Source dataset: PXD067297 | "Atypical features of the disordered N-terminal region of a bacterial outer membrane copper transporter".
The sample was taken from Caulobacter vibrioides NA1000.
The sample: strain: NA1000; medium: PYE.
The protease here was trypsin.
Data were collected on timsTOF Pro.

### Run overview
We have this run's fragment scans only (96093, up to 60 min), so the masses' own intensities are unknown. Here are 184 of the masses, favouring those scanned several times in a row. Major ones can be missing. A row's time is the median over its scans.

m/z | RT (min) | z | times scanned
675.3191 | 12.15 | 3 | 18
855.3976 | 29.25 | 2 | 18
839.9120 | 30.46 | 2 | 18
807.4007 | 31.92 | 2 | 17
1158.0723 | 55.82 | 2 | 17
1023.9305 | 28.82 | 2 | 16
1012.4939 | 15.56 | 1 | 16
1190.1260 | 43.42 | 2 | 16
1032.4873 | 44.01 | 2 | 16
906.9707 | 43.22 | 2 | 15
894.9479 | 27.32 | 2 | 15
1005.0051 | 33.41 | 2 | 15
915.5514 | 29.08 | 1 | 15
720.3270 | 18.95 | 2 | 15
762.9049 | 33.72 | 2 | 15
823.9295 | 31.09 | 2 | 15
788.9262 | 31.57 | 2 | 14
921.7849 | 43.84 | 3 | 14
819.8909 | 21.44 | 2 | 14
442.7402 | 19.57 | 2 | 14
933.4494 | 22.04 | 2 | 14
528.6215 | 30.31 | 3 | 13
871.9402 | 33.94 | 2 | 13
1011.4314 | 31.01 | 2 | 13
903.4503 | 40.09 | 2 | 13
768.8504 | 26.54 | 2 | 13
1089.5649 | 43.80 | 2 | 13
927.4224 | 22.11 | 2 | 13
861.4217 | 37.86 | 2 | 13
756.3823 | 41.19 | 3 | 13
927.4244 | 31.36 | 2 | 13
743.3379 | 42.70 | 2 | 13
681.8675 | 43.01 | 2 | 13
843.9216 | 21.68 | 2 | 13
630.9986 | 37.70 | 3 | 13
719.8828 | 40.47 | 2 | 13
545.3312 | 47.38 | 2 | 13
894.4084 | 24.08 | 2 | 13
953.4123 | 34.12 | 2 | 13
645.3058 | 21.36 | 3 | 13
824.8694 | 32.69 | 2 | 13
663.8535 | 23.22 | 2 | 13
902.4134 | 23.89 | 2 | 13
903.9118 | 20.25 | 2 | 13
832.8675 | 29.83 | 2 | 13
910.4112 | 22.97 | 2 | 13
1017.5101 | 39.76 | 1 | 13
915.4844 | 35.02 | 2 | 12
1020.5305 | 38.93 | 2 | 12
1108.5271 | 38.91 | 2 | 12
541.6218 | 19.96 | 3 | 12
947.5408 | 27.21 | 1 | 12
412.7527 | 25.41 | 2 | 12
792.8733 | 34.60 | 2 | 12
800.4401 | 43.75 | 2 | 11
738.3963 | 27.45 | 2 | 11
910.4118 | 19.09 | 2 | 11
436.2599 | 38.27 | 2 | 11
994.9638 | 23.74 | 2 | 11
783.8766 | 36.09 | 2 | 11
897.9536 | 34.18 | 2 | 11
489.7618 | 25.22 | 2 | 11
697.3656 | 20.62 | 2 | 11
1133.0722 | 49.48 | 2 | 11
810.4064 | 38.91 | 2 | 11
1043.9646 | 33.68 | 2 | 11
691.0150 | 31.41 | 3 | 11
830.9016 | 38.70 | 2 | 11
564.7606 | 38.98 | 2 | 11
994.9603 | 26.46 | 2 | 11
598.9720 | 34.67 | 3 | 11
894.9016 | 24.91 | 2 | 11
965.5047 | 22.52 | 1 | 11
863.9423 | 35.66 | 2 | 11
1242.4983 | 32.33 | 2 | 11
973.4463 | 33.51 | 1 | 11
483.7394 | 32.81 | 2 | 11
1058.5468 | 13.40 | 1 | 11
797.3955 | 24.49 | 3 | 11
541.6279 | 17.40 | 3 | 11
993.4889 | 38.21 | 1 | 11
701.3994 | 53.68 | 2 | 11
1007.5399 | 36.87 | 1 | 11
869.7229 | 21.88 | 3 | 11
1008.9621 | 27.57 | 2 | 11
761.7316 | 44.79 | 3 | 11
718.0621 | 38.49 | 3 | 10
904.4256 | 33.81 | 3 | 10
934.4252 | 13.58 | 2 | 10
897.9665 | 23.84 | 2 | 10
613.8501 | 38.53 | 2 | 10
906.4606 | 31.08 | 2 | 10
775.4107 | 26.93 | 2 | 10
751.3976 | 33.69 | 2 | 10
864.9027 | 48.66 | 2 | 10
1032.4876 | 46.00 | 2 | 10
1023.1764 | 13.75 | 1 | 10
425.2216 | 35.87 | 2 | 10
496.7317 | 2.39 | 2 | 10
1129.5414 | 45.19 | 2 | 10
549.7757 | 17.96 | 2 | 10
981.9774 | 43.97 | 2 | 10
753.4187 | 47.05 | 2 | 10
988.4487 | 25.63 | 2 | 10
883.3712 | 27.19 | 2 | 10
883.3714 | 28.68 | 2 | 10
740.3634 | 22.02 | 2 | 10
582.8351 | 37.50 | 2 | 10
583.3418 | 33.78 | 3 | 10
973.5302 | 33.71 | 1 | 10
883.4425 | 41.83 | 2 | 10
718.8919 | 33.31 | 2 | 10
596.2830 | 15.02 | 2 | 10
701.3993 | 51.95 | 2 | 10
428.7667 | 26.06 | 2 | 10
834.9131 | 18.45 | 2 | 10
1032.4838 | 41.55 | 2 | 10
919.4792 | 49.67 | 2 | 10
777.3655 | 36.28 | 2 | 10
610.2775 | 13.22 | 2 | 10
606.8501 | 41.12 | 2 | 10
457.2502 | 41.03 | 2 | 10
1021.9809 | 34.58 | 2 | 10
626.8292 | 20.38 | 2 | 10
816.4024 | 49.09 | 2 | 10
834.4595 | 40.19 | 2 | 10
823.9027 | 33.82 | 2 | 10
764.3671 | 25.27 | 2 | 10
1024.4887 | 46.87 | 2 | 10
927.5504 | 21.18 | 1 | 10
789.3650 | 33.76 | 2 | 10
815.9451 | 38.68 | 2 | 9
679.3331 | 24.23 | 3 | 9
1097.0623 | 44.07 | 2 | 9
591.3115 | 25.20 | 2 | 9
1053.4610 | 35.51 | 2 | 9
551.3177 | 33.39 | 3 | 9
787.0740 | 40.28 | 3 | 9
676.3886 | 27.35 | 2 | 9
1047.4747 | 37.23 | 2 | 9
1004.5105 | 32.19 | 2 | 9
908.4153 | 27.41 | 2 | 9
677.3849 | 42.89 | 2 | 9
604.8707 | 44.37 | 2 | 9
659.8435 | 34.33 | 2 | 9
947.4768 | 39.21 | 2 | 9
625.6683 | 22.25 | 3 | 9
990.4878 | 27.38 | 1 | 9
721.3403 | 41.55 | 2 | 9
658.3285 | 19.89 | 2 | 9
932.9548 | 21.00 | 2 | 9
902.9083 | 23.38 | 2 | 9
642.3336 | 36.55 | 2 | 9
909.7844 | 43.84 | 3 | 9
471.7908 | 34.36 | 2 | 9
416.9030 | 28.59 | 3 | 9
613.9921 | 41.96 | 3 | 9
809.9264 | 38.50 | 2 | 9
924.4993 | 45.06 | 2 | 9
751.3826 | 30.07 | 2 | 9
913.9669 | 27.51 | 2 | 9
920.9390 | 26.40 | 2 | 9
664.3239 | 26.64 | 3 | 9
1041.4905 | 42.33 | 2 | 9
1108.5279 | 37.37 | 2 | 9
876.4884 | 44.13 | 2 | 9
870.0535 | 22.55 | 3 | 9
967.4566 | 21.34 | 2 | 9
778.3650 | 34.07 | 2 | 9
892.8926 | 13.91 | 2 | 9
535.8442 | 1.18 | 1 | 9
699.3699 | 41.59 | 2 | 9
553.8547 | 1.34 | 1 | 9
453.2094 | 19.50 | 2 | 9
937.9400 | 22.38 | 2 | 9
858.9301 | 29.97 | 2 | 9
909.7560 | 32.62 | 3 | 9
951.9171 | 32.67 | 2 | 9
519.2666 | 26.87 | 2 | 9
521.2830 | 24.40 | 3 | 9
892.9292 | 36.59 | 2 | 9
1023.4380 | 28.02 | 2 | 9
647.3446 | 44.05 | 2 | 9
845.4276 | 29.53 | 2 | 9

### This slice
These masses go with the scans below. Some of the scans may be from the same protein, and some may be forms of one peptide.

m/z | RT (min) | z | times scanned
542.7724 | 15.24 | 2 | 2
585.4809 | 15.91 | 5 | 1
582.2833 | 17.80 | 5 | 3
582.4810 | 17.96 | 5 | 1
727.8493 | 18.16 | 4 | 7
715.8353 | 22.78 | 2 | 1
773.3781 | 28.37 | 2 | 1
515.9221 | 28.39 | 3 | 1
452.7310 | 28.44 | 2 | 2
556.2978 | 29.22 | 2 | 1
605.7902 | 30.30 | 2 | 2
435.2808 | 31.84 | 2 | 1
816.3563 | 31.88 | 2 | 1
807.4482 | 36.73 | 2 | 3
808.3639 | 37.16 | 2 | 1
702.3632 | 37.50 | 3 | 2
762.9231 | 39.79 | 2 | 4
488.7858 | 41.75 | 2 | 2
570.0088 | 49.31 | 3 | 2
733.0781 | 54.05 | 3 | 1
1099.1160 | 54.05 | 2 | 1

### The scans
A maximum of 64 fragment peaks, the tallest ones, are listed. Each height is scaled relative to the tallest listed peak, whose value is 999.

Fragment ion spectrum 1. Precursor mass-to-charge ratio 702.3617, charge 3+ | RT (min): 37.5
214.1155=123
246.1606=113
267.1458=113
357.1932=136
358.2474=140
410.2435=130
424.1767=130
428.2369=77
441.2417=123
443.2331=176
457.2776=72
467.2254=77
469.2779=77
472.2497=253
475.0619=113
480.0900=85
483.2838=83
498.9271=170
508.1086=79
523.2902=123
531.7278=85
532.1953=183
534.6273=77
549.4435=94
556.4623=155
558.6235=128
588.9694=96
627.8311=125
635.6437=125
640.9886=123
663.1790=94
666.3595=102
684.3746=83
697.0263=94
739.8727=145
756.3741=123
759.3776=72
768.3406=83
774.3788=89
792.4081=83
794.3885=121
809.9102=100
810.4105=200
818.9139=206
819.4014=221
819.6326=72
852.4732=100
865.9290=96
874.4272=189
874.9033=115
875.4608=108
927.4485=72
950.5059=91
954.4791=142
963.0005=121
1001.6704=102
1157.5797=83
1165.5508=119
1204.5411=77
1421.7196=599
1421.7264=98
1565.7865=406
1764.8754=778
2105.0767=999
Proposed sequence: ALGVQASGPAPADTLFHPEAR
P(correct): 0.90
Protein: 4-hydroxythreonine-4-phosphate dehydrogenase (pdxA, Q9A7N4)
Peak identities: 246.1606 (y_2); 357.1932 (y_3-H2O); 469.2779 (b_5); 472.2497 (y_4); 523.2902 (b_6-NH3); 666.3595 (b_8-H2O); 684.3746 (b_8); 739.8727 (y_14²⁺); 756.3741 (y_6); 774.3788 (y_15-H2O²⁺); 809.9102 (y_16-H2O²⁺); 810.4105 (y_16-NH3²⁺); 818.9139 (y_16²⁺); 852.4732 (b_10); 874.4272 (y_17-NH3²⁺); 1421.7196 (y_13); 1565.7865 (y_15); 1764.8754 (y_17); 2105.0767 (precursor)

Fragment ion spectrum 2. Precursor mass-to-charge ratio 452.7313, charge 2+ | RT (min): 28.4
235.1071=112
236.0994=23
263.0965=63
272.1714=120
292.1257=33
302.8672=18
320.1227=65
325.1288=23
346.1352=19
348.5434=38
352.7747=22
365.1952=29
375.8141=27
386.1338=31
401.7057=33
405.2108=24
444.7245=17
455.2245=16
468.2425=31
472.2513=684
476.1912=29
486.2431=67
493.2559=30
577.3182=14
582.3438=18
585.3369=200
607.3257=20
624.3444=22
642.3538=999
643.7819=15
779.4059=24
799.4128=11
Proposed sequence: DFGIAEPR
P(correct): 0.99
Protein: 4-hydroxythreonine-4-phosphate dehydrogenase (pdxA, Q9A7N4)
Peak identities: 235.1071 (a_2); 272.1714 (y_2); 292.1257 (a_3); 320.1227 (b_3); 455.2245 (y_4-NH3); 472.2513 (y_4); 486.2431 (b_5-H2O); 585.3369 (y_5); 624.3444 (y_6-H2O); 642.3538 (y_6)

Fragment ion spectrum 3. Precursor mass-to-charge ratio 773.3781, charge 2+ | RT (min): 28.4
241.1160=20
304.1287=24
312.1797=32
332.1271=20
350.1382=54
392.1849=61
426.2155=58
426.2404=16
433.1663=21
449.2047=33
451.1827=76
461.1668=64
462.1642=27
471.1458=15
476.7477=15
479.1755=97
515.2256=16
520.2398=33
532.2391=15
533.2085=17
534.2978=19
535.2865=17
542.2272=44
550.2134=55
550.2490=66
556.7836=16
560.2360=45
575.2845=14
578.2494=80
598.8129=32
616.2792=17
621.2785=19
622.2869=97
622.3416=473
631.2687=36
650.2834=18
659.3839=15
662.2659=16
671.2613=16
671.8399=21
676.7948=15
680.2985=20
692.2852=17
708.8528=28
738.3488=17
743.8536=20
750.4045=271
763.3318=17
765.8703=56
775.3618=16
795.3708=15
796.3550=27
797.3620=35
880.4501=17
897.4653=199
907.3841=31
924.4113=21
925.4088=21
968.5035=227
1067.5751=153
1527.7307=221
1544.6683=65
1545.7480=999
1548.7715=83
Proposed sequence: EGYEVAFQPVNHR
P(correct): 0.99
Protein: Glycosyl transferase family protein (CCNA_00502, A0A0H3C700)
Peak identities: 312.1797 (y_2); 332.1271 (b_3-H2O); 350.1382 (b_3); 392.1849 (YEV internal); 426.2155 (y_3); 449.2047 (GYEV internal); 451.1827 (a_4); 461.1668 (b_4-H2O); 479.1755 (b_4); 534.2978 (y_9²⁺); 550.2490 (a_5); 560.2360 (b_5-H2O); 578.2494 (b_5); 598.8129 (y_10²⁺); 622.3416 (y_5); 631.2687 (b_6-H2O); 671.8399 (y_11-NH3²⁺); 708.8528 (y_12²⁺); 750.4045 (y_6); 796.3550 (b_7); 880.4501 (y_7-NH3); 897.4653 (y_7); 907.3841 (b_8-NH3); 924.4113 (b_8); 925.4088 (b_8 M+1); 968.5035 (y_8); 1067.5751 (y_9); 1545.7480 (precursor)

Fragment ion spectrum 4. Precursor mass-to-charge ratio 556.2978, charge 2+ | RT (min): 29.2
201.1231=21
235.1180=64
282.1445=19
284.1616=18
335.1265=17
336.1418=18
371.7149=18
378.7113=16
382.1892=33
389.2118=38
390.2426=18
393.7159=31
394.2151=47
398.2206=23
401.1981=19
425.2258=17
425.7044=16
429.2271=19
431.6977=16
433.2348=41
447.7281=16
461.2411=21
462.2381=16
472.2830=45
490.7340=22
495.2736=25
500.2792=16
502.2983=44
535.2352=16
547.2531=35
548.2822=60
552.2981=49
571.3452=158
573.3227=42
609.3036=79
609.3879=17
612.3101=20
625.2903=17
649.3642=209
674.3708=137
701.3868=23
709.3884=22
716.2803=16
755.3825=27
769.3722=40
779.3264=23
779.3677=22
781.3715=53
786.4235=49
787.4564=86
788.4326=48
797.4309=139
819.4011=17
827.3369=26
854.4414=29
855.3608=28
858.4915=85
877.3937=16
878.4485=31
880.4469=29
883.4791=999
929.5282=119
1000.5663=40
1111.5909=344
Proposed sequence: DIPHFIGGQK
P(correct): 0.99
Protein: methylmalonate-semialdehyde dehydrogenase (CoA acylating) (iolA, A0A0H3C960)
Peak identities: 201.1231 (a_2); 382.1892 (PHF internal); 389.2118 (y_4); 393.7159 (y_7²⁺); 398.2206 (HFI internal); 495.2736 (IPHF internal); 502.2983 (y_5); 649.3642 (y_6); 786.4235 (y_7); 883.4791 (y_8); 1111.5909 (precursor)

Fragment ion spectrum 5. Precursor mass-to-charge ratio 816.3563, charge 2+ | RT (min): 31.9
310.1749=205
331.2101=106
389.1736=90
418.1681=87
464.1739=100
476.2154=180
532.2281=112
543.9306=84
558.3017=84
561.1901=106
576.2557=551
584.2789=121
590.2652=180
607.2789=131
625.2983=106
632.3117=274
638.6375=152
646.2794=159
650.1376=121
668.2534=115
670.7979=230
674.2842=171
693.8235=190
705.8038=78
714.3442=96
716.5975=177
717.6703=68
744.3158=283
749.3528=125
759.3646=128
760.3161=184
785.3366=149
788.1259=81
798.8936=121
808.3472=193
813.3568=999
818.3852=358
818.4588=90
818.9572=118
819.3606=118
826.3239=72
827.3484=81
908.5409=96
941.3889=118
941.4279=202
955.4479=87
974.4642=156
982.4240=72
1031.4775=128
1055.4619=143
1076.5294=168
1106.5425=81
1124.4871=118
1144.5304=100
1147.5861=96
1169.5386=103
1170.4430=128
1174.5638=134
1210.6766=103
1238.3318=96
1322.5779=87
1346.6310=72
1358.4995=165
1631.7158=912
Proposed sequence: SGFGDLNQYGM(ox)DGVR
P(correct): 0.99
Protein: methylmalonate-semialdehyde dehydrogenase (CoA acylating) (iolA, A0A0H3C960)
Peak identities: 331.2101 (y_3); 464.1739 (b_5); 576.2557 (y_5-NH3); 670.7979 (y_12²⁺); 674.2842 (b_7-NH3); 749.3528 (y_7-CH4SO); 813.3568 (y_7); 819.3606 (b_8); 941.4279 (y_8); 982.4240 (b_9); 1055.4619 (y_9); 1322.5779 (y_12-H2O); 1631.7158 (precursor)

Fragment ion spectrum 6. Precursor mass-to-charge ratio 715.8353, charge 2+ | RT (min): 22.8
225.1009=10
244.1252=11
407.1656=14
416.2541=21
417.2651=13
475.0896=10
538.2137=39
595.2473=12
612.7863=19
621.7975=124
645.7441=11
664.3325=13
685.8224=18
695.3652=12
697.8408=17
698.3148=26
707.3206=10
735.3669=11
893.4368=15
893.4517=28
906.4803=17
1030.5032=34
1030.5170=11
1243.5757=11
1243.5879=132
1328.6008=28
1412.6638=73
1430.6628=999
Proposed sequence: TSPDHGTGFDIAGR
P(correct): 0.90
Protein: 4-hydroxythreonine-4-phosphate dehydrogenase (pdxA, Q9A7N4)
Peak identities: 416.2541 (y_4); 595.2473 (b_6); 612.7863 (y_12-H2O²⁺); 621.7975 (y_12²⁺); 707.3206 (precursor-NH3²⁺); 735.3669 (y_7); 893.4517 (y_9); 1030.5032 (y_10); 1430.6628 (precursor)

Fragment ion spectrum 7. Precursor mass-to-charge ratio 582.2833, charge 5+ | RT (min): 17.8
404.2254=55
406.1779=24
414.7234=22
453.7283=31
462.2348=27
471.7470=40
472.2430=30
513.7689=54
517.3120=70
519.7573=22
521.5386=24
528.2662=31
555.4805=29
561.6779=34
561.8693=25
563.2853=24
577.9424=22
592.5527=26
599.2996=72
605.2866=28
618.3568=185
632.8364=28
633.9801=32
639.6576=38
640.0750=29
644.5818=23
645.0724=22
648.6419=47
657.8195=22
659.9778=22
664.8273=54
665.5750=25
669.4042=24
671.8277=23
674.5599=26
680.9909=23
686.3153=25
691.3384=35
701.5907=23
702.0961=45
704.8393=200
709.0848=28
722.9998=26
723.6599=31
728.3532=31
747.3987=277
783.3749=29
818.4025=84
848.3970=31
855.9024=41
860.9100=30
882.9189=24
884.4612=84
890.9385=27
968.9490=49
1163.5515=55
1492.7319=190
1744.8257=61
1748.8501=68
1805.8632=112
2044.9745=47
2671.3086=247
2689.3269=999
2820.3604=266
Proposed sequence: SMNNVGRPTRPEAANDAANGHETLTGAR
P(correct): 0.90
Protein: Probable glycine dehydrogenase (decarboxylating) subunit 2 (gcvPB, A0A0H3CCC5)
Peak identities: 404.2254 (y_4); 462.2348 (y_9-H2O²⁺); 517.3120 (y_5); 519.7573 (y_10-NH3²⁺); 528.2662 (y_10²⁺); 599.2996 (y_12²⁺); 618.3568 (y_6); 704.8393 (y_14-H2O²⁺); 747.3987 (y_7); 855.9024 (b_16²⁺); 882.9189 (b_17-NH3²⁺); 884.4612 (y_8); 2671.3086 (y_26-H2O); 2689.3269 (y_26); 2820.3604 (y_27)

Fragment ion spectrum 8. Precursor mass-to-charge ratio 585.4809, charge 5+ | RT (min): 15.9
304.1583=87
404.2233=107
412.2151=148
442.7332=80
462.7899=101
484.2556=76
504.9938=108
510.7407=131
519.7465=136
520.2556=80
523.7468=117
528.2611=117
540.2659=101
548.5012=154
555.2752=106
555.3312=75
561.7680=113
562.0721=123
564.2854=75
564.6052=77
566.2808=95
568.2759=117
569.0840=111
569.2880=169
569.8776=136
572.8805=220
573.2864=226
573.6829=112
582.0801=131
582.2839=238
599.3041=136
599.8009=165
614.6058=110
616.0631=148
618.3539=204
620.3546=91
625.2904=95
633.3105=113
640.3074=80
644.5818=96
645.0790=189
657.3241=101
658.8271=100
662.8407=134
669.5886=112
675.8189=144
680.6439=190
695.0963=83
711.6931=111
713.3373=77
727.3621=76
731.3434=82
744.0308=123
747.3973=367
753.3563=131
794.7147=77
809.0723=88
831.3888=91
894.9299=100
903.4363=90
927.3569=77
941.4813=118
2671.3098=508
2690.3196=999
Relative to scan 7, this peptide measures about 15.99 Da heavier. Shared peaks include that scan's y_4, y_6, y_7, y_10²⁺ and y_12²⁺.
Proposed sequence: SM(ox)NNVGRPTRPEAANDAANGHETLTGAR
P(correct): 0.90
Protein: Probable glycine dehydrogenase (decarboxylating) subunit 2 (gcvPB, A0A0H3CCC5)
Peak identities: 404.2233 (y_4); 442.7332 (y_8²⁺); 519.7465 (y_10-NH3²⁺); 528.2611 (y_10²⁺); 555.2752 (y_11-NH3²⁺); 582.0801 (precursor-NH3⁵⁺); 582.2839 (precursor-NH3⁵⁺ M+1); 599.3041 (y_12²⁺); 599.8009 (y_12²⁺ M+1); 618.3539 (y_6); 680.6439 (b_20³⁺); 747.3973 (y_7); 941.4813 (y_9); 2671.3098 (y_26-H2O)

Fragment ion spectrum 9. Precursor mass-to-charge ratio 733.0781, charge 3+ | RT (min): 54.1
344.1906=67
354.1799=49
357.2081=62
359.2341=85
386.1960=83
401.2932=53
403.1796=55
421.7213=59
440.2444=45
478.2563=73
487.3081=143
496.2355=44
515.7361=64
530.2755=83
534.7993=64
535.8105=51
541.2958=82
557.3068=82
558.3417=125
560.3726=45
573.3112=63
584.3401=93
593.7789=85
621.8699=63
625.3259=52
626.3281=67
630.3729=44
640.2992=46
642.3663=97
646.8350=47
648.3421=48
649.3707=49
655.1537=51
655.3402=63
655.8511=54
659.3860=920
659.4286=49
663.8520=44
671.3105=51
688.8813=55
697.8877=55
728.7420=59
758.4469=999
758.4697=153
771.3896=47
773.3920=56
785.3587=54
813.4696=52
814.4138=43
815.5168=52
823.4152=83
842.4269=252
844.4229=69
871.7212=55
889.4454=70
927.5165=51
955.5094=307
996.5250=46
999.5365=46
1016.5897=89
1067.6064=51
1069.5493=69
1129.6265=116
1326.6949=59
Proposed sequence: APSALTTEAIINSGLVTAQALR
P(correct): 0.99
Protein: 4-hydroxythreonine-4-phosphate dehydrogenase (pdxA, Q9A7N4)
Peak identities: 359.2341 (y_3); 403.1796 (TTEA internal); 440.2444 (b_5); 487.3081 (y_4); 541.2958 (b_6); 558.3417 (y_5); 621.8699 (y_12²⁺); 642.3663 (y_6-NH3); 659.3860 (y_6); 758.4469 (y_7); 771.3896 (b_8); 842.4269 (b_9); 927.5165 (y_18-NH3²⁺); 955.5094 (b_10); 1129.6265 (y_11); 1326.6949 (b_14)

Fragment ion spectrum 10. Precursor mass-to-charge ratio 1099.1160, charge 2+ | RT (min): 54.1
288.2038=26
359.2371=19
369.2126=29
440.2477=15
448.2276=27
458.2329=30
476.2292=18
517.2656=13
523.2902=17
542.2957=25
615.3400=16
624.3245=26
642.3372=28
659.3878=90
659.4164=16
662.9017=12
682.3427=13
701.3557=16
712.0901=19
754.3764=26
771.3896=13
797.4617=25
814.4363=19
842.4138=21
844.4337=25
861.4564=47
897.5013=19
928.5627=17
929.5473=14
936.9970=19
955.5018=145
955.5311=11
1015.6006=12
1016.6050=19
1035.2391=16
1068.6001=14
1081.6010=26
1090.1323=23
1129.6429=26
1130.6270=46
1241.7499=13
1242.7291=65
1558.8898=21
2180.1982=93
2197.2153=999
The same neutral mass as scan 9, in a different charge state and at about the same time. Recurring here: that scan's b_5, b_8, b_9, b_10, y_3, y_6 and y_11.
Proposed sequence: APSALTTEAIINSGLVTAQALR
P(correct): 0.98
Protein: 4-hydroxythreonine-4-phosphate dehydrogenase (pdxA, Q9A7N4)
Peak identities: 288.2038 (y_2); 359.2371 (y_3); 369.2126 (PSAL internal); 440.2477 (b_5); 523.2902 (b_6-H2O); 624.3245 (b_7-H2O); 642.3372 (b_7); 659.3878 (y_6); 771.3896 (b_8); 814.4363 (a_9); 842.4138 (b_9); 928.5627 (y_9); 955.5018 (b_10); 1015.6006 (y_10); 1068.6001 (b_11); 1129.6429 (y_11); 1242.7291 (y_12); 2197.2153 (precursor)

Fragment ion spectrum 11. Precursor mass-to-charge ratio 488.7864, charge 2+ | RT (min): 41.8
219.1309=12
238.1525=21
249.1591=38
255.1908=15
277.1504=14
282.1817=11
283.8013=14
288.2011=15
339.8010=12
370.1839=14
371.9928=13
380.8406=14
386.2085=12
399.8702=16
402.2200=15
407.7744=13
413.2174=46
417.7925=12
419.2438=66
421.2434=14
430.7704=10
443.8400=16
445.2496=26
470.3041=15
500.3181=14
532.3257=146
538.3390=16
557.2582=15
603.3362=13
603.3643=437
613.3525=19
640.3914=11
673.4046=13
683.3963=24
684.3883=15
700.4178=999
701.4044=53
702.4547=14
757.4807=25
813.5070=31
Proposed sequence: YIPALMLR
P(correct): 0.99
Protein: Glycosyl transferase family protein (CCNA_00502, A0A0H3C700)
Peak identities: 249.1591 (a_2); 277.1504 (b_2); 282.1817 (IPA internal); 288.2011 (y_2); 402.2200 (y_3-NH3); 419.2438 (y_3); 445.2496 (b_4); 532.3257 (y_4); 603.3643 (y_5); 683.3963 (y_6-NH3); 700.4178 (y_6); 813.5070 (y_7)

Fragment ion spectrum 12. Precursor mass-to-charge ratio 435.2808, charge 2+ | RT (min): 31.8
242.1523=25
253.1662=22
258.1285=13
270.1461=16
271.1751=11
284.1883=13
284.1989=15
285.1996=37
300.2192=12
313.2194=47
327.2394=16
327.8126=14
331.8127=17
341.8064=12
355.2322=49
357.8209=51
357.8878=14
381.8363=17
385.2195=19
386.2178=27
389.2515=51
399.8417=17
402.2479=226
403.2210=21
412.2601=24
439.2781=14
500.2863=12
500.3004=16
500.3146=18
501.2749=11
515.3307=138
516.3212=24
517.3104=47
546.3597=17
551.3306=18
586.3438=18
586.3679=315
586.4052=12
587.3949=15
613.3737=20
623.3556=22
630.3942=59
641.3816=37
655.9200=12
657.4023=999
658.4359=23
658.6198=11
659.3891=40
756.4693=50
Proposed sequence: LVAAIGGLR
P(correct): 0.99
Protein: methylmalonate-semialdehyde dehydrogenase (CoA acylating) (iolA, A0A0H3C960)
Peak identities: 242.1523 (VAA internal); 271.1751 (y_2-NH3); 284.1989 (b_3); 327.2394 (a_4); 355.2322 (b_4); 385.2195 (y_4-NH3); 402.2479 (y_4); 515.3307 (y_5); 586.3679 (y_6); 657.4023 (y_7); 756.4693 (y_8)

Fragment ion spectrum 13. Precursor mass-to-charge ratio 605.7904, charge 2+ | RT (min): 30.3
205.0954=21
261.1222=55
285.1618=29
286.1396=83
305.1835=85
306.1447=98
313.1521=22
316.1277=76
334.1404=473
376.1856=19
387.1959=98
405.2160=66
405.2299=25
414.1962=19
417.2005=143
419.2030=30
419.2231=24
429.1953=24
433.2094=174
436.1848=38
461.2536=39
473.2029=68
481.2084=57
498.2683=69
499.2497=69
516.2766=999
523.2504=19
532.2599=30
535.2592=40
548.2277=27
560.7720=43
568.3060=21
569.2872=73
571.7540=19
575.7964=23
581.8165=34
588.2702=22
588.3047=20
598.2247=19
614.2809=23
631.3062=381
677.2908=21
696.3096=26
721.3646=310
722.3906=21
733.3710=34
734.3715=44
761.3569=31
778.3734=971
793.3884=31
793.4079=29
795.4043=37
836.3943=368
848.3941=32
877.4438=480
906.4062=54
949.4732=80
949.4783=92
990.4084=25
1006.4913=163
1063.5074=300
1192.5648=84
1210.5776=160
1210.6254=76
Proposed sequence: FGEVFDPNTGK
P(correct): 0.99
Protein: methylmalonate-semialdehyde dehydrogenase (CoA acylating) (iolA, A0A0H3C960)
Peak identities: 205.0954 (b_2); 286.1396 (GEV internal); 305.1835 (y_3); 306.1447 (a_3); 313.1521 (PNT internal); 316.1277 (b_3-H2O); 334.1404 (b_3); 376.1856 (EVF internal); 405.2160 (a_4); 419.2231 (y_4); 433.2094 (b_4); 498.2683 (y_5-H2O); 499.2497 (y_5-NH3); 516.2766 (y_5); 523.2504 (y_10-H2O²⁺); 532.2599 (y_10²⁺); 614.2809 (y_6-NH3); 631.3062 (y_6); 677.2908 (b_6-H2O); 761.3569 (y_7-NH3); 778.3734 (y_7); 877.4438 (y_8); 906.4062 (b_8); 990.4084 (b_9-NH3); 1006.4913 (y_9); 1063.5074 (y_10); 1210.5776 (precursor)

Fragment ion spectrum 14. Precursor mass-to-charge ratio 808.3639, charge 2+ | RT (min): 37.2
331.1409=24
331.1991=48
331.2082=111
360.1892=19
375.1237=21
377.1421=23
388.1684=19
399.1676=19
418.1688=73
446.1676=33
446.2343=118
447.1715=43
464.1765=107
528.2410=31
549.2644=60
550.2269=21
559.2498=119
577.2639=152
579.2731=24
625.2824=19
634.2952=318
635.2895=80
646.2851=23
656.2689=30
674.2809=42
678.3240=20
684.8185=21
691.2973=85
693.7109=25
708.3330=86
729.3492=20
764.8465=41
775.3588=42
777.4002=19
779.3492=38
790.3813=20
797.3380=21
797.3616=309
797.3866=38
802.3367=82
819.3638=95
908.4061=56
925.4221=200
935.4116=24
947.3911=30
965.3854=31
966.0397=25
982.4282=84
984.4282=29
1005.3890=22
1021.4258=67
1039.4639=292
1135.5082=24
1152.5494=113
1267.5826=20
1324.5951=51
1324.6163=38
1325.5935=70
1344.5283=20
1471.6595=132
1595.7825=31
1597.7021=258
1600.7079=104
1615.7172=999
Compared with scan 5, this peptide measures about 15.98 Da lighter. Shared peaks include scan 5's b_5, b_8, b_9 and y_3. Moved by the same mass: scan 5's y_7 to 797.3616, y_8 to 925.4221.
Proposed sequence: SGFGDLNQYGMDGVR
P(correct): 0.99
Protein: methylmalonate-semialdehyde dehydrogenase (CoA acylating) (iolA, A0A0H3C960)
Peak identities: 331.1409 (b_4-H2O); 331.2082 (y_3); 446.1676 (b_5-H2O); 446.2343 (y_4); 464.1765 (b_5); 549.2644 (a_6); 559.2498 (b_6-H2O); 577.2639 (b_6); 625.2824 (y_11-H2O²⁺); 634.2952 (y_6); 674.2809 (b_7-NH3); 691.2973 (b_7); 764.8465 (y_14²⁺); 779.3492 (y_7-H2O); 797.3616 (y_7); 802.3367 (b_8-NH3); 819.3638 (b_8); 908.4061 (y_8-NH3); 925.4221 (y_8); 965.3854 (b_9-NH3); 982.4282 (b_9); 1021.4258 (b_10-H2O); 1039.4639 (b_10); 1135.5082 (y_10-NH3); 1152.5494 (y_10); 1267.5826 (y_11); 1324.5951 (y_12); 1325.5935 (y_12 M+1); 1471.6595 (y_13); 1615.7172 (precursor)

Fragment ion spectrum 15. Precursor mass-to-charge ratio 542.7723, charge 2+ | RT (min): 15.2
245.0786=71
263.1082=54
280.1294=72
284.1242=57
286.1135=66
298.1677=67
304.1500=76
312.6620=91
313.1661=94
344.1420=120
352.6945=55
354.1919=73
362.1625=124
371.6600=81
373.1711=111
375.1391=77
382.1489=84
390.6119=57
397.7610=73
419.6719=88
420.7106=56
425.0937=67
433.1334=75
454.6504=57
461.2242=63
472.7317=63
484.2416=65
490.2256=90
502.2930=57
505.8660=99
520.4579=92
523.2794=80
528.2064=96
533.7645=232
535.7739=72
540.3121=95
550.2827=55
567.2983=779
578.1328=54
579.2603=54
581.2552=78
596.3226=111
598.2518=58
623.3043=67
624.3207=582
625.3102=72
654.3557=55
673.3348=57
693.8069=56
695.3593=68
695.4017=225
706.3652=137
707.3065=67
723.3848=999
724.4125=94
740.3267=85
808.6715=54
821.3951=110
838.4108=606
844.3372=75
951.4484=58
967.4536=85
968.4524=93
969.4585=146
Proposed sequence: ARNPQGVDEV
P(correct): 0.99
Protein: Glycosyl transferase family protein (CCNA_00502, A0A0H3C700)
Peak identities: 245.0786 (DE internal); 304.1500 (b_6-NH3²⁺); 312.6620 (b_6²⁺); 344.1420 (y_3-H2O); 362.1625 (y_3); 461.2242 (y_4); 484.2416 (b_9²⁺); 533.7645 (precursor-H2O²⁺); 550.2827 (b_5-NH3); 567.2983 (b_5); 596.3226 (a_6); 624.3207 (b_6); 706.3652 (b_7-NH3); 723.3848 (b_7); 821.3951 (b_8-NH3); 838.4108 (b_8); 967.4536 (b_9); 968.4524 (b_9 M+1)

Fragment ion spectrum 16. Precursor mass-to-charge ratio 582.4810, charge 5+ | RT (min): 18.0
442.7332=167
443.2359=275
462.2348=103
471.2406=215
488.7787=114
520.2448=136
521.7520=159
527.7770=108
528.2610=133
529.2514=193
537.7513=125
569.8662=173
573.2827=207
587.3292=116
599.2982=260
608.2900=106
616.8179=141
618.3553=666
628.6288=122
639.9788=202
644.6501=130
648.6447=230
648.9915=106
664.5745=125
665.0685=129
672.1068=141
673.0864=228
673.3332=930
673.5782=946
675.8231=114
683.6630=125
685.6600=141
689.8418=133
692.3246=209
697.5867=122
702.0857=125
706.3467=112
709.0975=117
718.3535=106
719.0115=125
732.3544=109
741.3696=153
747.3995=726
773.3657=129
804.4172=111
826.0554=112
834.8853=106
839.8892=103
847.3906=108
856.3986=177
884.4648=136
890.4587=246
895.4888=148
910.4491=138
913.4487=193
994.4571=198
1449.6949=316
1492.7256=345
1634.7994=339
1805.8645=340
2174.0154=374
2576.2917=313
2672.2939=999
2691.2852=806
Proposed sequence: SMN(deam)NVGRPTRPEAANDAANGHETLTGAR
P(correct): 0.40
Competing matches: SMNN(deam)VGRPTRPEAANDAANGHETLTGAR - 0.35; SMNNVGR(cit)PTRPEAANDAANGHETLTGAR - 0.05
Protein: Probable glycine dehydrogenase (decarboxylating) subunit 2 (gcvPB, A0A0H3CCC5)
Peak identities, assuming the first: 442.7332 (y_8²⁺); 462.2348 (y_9-H2O²⁺); 471.2406 (y_9²⁺); 528.2610 (y_10²⁺); 599.2982 (y_12²⁺); 618.3553 (y_6); 706.3467 (b_13²⁺); 747.3995 (y_7); 847.3906 (b_16-H2O²⁺); 856.3986 (b_16²⁺); 884.4648 (y_8); 2672.2939 (y_26-H2O)

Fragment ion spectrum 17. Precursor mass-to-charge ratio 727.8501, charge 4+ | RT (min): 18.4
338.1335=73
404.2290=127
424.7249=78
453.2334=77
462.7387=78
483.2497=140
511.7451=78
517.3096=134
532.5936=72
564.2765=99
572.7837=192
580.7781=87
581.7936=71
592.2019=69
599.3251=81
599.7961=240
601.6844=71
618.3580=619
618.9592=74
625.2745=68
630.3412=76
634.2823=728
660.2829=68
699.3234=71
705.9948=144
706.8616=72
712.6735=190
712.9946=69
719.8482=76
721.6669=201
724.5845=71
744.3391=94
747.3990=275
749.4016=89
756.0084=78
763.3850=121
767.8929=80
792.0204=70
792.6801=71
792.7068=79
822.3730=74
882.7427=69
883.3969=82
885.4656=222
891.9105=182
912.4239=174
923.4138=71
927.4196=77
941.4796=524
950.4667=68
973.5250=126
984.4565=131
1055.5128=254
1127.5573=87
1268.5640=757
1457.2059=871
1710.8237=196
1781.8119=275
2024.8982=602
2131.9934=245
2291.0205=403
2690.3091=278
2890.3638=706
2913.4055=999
Proposed sequence: SMNNVGRPTRPEAANDAAN(deam)GHETLTGAR
P(correct): 0.30
Competing matches: SMNNVGRPTRPEAAN(deam)DAANGHETLTGAR - 0.10; SMN(deam)NVGRPTRPEAANDAANGHETLTGAR - 0.10; SMNN(deam)VGRPTRPEAANDAANGHETLTGAR - 0.05
Protein: Probable glycine dehydrogenase (decarboxylating) subunit 2 (gcvPB, A0A0H3CCC5), if the peptide is right
Peak identities, assuming the first: 404.2290 (y_4); 462.7387 (y_9-NH3²⁺); 517.3096 (y_5); 532.5936 (b_15³⁺); 564.2765 (y_11²⁺); 599.7961 (y_12²⁺); 618.3580 (y_6); 747.3990 (y_7); 941.4796 (y_9); 984.4565 (b_19²⁺); 1127.5573 (y_11); 1710.8237 (b_16); 2024.8982 (b_20); 2131.9934 (y_21-H2O); 2291.0205 (b_22); 2690.3091 (y_26)

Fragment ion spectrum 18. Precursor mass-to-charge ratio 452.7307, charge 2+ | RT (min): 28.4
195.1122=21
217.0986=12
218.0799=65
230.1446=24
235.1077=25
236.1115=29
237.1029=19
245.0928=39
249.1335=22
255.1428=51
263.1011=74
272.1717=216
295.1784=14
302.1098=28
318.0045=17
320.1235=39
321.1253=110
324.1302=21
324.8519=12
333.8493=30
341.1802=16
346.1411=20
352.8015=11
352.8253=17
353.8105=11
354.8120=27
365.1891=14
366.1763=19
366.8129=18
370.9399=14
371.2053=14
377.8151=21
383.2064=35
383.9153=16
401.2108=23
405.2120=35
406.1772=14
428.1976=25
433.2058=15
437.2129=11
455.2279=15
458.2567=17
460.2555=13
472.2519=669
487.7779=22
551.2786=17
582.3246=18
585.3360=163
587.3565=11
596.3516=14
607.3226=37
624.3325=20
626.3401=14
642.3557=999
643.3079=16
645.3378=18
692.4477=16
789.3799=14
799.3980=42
The same precursor as scan 2 and at about the same time. Shared peaks include scan 2's b_3, y_2, y_4, y_5 and y_6.
Proposed sequence: DFGIAEPR
P(correct): 0.99
Protein: 4-hydroxythreonine-4-phosphate dehydrogenase (pdxA, Q9A7N4)
Peak identities: 235.1077 (a_2); 245.0928 (b_2-H2O); 255.1428 (y_2-NH3); 263.1011 (b_2); 272.1717 (y_2); 302.1098 (b_3-H2O); 320.1235 (b_3); 383.2064 (y_3-H2O); 401.2108 (y_3); 405.2120 (a_4); 433.2058 (b_4); 455.2279 (y_4-NH3); 472.2519 (y_4); 585.3360 (y_5); 642.3557 (y_6)

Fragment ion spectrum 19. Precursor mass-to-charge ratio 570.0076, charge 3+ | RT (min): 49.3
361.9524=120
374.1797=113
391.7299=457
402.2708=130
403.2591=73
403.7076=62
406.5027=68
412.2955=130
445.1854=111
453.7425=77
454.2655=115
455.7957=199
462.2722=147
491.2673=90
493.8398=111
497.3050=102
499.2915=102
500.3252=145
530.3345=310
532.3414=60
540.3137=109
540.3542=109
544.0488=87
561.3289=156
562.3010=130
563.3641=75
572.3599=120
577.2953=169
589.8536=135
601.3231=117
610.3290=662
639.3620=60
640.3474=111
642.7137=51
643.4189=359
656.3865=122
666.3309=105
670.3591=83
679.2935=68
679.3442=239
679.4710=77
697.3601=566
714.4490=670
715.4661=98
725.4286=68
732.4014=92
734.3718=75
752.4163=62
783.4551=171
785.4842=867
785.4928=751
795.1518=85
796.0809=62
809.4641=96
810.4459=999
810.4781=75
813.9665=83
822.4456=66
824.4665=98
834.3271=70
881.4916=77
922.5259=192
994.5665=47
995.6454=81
Proposed sequence: GIARPDSLIAAIQLAAK
P(correct): 0.99
Protein: 4-hydroxythreonine-4-phosphate dehydrogenase (pdxA, Q9A7N4)
Peak identities: 402.2708 (y_4); 462.2722 (b_9²⁺); 530.3345 (y_5); 589.8536 (b_12²⁺); 610.3290 (b_6); 643.4189 (y_6); 679.3442 (b_7-H2O); 697.3601 (b_7); 714.4490 (y_7); 725.4286 (y_14-NH3²⁺); 785.4842 (y_8); 810.4459 (b_8); 994.5665 (b_10)

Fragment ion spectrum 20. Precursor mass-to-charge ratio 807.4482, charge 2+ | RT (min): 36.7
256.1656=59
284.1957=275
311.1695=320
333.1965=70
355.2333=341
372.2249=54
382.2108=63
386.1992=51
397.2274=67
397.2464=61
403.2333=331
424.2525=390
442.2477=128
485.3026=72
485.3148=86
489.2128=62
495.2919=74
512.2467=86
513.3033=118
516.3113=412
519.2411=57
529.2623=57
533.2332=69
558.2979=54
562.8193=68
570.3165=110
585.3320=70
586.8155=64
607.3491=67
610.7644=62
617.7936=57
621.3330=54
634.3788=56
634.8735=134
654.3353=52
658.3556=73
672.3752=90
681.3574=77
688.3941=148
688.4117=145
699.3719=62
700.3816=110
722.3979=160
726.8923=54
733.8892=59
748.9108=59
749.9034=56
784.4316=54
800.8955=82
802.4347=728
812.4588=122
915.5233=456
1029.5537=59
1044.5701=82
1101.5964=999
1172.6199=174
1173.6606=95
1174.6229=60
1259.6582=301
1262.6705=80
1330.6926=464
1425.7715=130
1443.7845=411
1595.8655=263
Proposed sequence: VALASAGELNTAIANAK
P(correct): 0.99
Protein: methylmalonate-semialdehyde dehydrogenase (CoA acylating) (iolA, A0A0H3C960)
Peak identities: 256.1656 (ALA internal); 284.1957 (b_3); 355.2333 (b_4); 386.1992 (y_4-NH3); 403.2333 (y_4); 424.2525 (b_5-H2O); 495.2919 (b_6-H2O); 513.3033 (b_6); 516.3113 (y_5); 570.3165 (b_7); 586.8155 (y_12²⁺); 621.3330 (y_13-H2O²⁺); 681.3574 (b_8-H2O); 688.3941 (y_7); 699.3719 (b_8); 722.3979 (y_15²⁺); 748.9108 (y_16-H2O²⁺); 784.4316 (y_8-H2O); 802.4347 (y_8); 812.4588 (b_9); 915.5233 (y_9); 1044.5701 (y_10); 1101.5964 (y_11); 1172.6199 (y_12); 1259.6582 (y_13); 1330.6926 (y_14); 1425.7715 (y_15-H2O); 1443.7845 (y_15)

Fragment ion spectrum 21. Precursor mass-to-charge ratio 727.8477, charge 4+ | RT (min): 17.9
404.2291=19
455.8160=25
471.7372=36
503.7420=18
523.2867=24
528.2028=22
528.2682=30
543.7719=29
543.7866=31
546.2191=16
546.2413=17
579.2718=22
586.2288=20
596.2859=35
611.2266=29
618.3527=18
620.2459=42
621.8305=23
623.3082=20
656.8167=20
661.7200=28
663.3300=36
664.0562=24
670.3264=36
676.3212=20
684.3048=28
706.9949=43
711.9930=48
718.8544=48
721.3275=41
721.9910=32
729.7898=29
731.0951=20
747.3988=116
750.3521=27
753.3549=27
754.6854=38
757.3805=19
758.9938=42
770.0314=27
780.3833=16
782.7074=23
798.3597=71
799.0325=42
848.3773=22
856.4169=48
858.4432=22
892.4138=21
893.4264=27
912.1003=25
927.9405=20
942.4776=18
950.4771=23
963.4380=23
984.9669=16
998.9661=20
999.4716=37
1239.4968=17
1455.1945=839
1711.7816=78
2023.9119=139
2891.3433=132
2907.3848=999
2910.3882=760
Compared with scan 7, the neutral mass is about 0.98 Da heavier. Recurring here: scan 7's y_4, y_6, y_7 and y_10²⁺.
Proposed sequence: SMNNVGRPTRPEAAN(deam)DAANGHETLTGAR
P(correct): 0.75
Protein: Probable glycine dehydrogenase (decarboxylating) subunit 2 (gcvPB, A0A0H3CCC5), if the peptide is right
Peak identities: 404.2291 (y_4); 528.2682 (y_10²⁺); 546.2413 (b_5); 586.2288 (b_6-NH3); 618.3527 (y_6); 656.8167 (y_13²⁺); 670.3264 (b_12²⁺); 721.3275 (b_21³⁺); 747.3988 (y_7); 856.4169 (b_8); 912.1003 (b_27³⁺); 1711.7816 (b_16)

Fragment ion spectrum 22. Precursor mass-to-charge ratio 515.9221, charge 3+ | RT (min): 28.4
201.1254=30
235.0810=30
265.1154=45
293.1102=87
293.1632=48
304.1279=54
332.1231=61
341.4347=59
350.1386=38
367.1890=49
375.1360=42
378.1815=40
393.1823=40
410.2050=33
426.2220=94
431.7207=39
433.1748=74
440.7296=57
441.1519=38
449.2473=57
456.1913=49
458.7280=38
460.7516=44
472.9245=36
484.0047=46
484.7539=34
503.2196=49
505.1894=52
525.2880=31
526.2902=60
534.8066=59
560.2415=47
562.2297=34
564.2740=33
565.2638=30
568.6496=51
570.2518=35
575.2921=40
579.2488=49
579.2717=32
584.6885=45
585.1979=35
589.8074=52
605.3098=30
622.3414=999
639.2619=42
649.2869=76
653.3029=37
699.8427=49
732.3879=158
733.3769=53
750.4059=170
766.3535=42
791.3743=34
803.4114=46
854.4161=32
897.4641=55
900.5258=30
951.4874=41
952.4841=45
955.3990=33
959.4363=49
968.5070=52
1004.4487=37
Same neutral mass as scan 3, in a different charge state and at about the same time. Shared peaks include that scan's b_3, y_3, y_5, y_6, y_7 and y_8.
Proposed sequence: EGYEVAFQPVNHR
P(correct): 0.99
Protein: Glycosyl transferase family protein (CCNA_00502, A0A0H3C700)
Peak identities: 332.1231 (b_3-H2O); 350.1386 (b_3); 367.1890 (y_6-NH3²⁺); 426.2220 (y_3); 440.7296 (y_7-NH3²⁺); 484.7539 (y_8²⁺); 525.2880 (y_4); 560.2415 (b_5-H2O); 589.8074 (y_10-H2O²⁺); 605.3098 (y_5-NH3); 622.3414 (y_5); 649.2869 (b_6); 699.8427 (y_12-H2O²⁺); 733.3769 (y_6-NH3); 750.4059 (y_6); 897.4641 (y_7); 951.4874 (y_8-NH3); 952.4841 (y_8-NH3 M+1); 968.5070 (y_8); 1004.4487 (b_9-NH3)

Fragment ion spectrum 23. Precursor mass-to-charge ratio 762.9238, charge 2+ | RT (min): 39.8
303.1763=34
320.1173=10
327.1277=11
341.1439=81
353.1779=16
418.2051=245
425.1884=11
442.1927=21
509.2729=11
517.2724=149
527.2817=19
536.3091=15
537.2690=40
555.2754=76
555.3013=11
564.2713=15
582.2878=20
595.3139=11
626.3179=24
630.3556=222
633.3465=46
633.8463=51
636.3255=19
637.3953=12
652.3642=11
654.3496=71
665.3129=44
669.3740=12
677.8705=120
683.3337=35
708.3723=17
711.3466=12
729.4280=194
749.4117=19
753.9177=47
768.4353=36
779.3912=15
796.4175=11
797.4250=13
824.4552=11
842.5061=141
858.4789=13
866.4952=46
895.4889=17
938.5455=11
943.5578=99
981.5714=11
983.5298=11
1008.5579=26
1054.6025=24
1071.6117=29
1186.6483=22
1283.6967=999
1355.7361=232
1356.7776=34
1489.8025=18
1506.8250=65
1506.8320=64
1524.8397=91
Proposed sequence: ALAAGPETLALVGGER
P(correct): 0.90
Protein: a variant or close relative of Glycosyl transferase family protein (CCNA_00502, A0A0H3C700)
Peak identities: 418.2051 (y_4); 517.2724 (y_5); 630.3556 (y_6); 753.9177 (precursor-H2O²⁺); 824.4552 (b_9); 895.4889 (b_10); 1524.8397 (precursor)
Probable co-eluting peptide: GLAPDQTLVLVNGAR (2+), giving 303.1763 (y_3); 582.2878 (b_6); 683.3337 (b_7); 796.4175 (b_8)

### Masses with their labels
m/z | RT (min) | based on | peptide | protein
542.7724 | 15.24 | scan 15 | ARNPQGVDEV | Glycosyl transferase family protein (A0A0H3C700)
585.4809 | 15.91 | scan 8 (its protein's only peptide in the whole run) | SM(ox)NNVGRPTRPEAANDAANGHETLTGAR | gcvPB (rests on one peptide)
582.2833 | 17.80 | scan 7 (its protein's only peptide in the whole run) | SMNNVGRPTRPEAANDAANGHETLTGAR | gcvPB (rests on one peptide)
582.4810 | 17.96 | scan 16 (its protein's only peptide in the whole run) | SMN(deam)NVGRPTRPEAANDAANGHETLTGAR (site uncertain) | gcvPB (rests on one peptide)
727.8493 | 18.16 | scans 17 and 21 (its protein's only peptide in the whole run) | SMNNVGRPTRPEAAN(deam)DAANGHETLTGAR (uncertain) | gcvPB, if the peptide is right (rests on one peptide)
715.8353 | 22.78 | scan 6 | TSPDHGTGFDIAGR | pdxA
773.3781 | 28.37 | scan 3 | EGYEVAFQPVNHR | Glycosyl transferase family protein (A0A0H3C700)
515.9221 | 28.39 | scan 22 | EGYEVAFQPVNHR | Glycosyl transferase family protein (A0A0H3C700)
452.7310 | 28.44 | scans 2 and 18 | DFGIAEPR | pdxA
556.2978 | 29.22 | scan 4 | DIPHFIGGQK | iolA
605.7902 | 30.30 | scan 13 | FGEVFDPNTGK | iolA
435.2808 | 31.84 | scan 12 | LVAAIGGLR | iolA
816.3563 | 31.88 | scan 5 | SGFGDLNQYGM(ox)DGVR | iolA
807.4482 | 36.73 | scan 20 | VALASAGELNTAIANAK | iolA
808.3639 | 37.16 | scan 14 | SGFGDLNQYGMDGVR | iolA
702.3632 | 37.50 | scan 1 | ALGVQASGPAPADTLFHPEAR | pdxA
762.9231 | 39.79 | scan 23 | ALAAGPETLALVGGER | a variant or close relative of Glycosyl transferase family protein (A0A0H3C700)
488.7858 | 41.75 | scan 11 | YIPALMLR | Glycosyl transferase family protein (A0A0H3C700)
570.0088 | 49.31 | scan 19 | GIARPDSLIAAIQLAAK | pdxA
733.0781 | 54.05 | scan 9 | APSALTTEAIINSGLVTAQALR | pdxA
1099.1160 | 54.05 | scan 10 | APSALTTEAIINSGLVTAQALR | pdxA

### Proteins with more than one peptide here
- Scans 1, 2, 6, 9, 10, 18 and 19: 5 peptides of 4-hydroxythreonine-4-phosphate dehydrogenase (pdxA, Q9A7N4). These scans cover residues 175-196, 198-205, 238-258 and 296-326 of its 333 residues.
- Scans 3, 11, 15, 22 and 23: 4 peptides of Glycosyl transferase family protein (CCNA_00502, A0A0H3C700) or of its close relatives.
- Scans 4, 5, 12, 13, 14 and 20: 5 peptides of methylmalonate-semialdehyde dehydrogenase (CoA acylating) (iolA, A0A0H3C960). These scans cover residues 4-13, 21-31, 36-52, 303-311 and 457-471 of its 500 residues.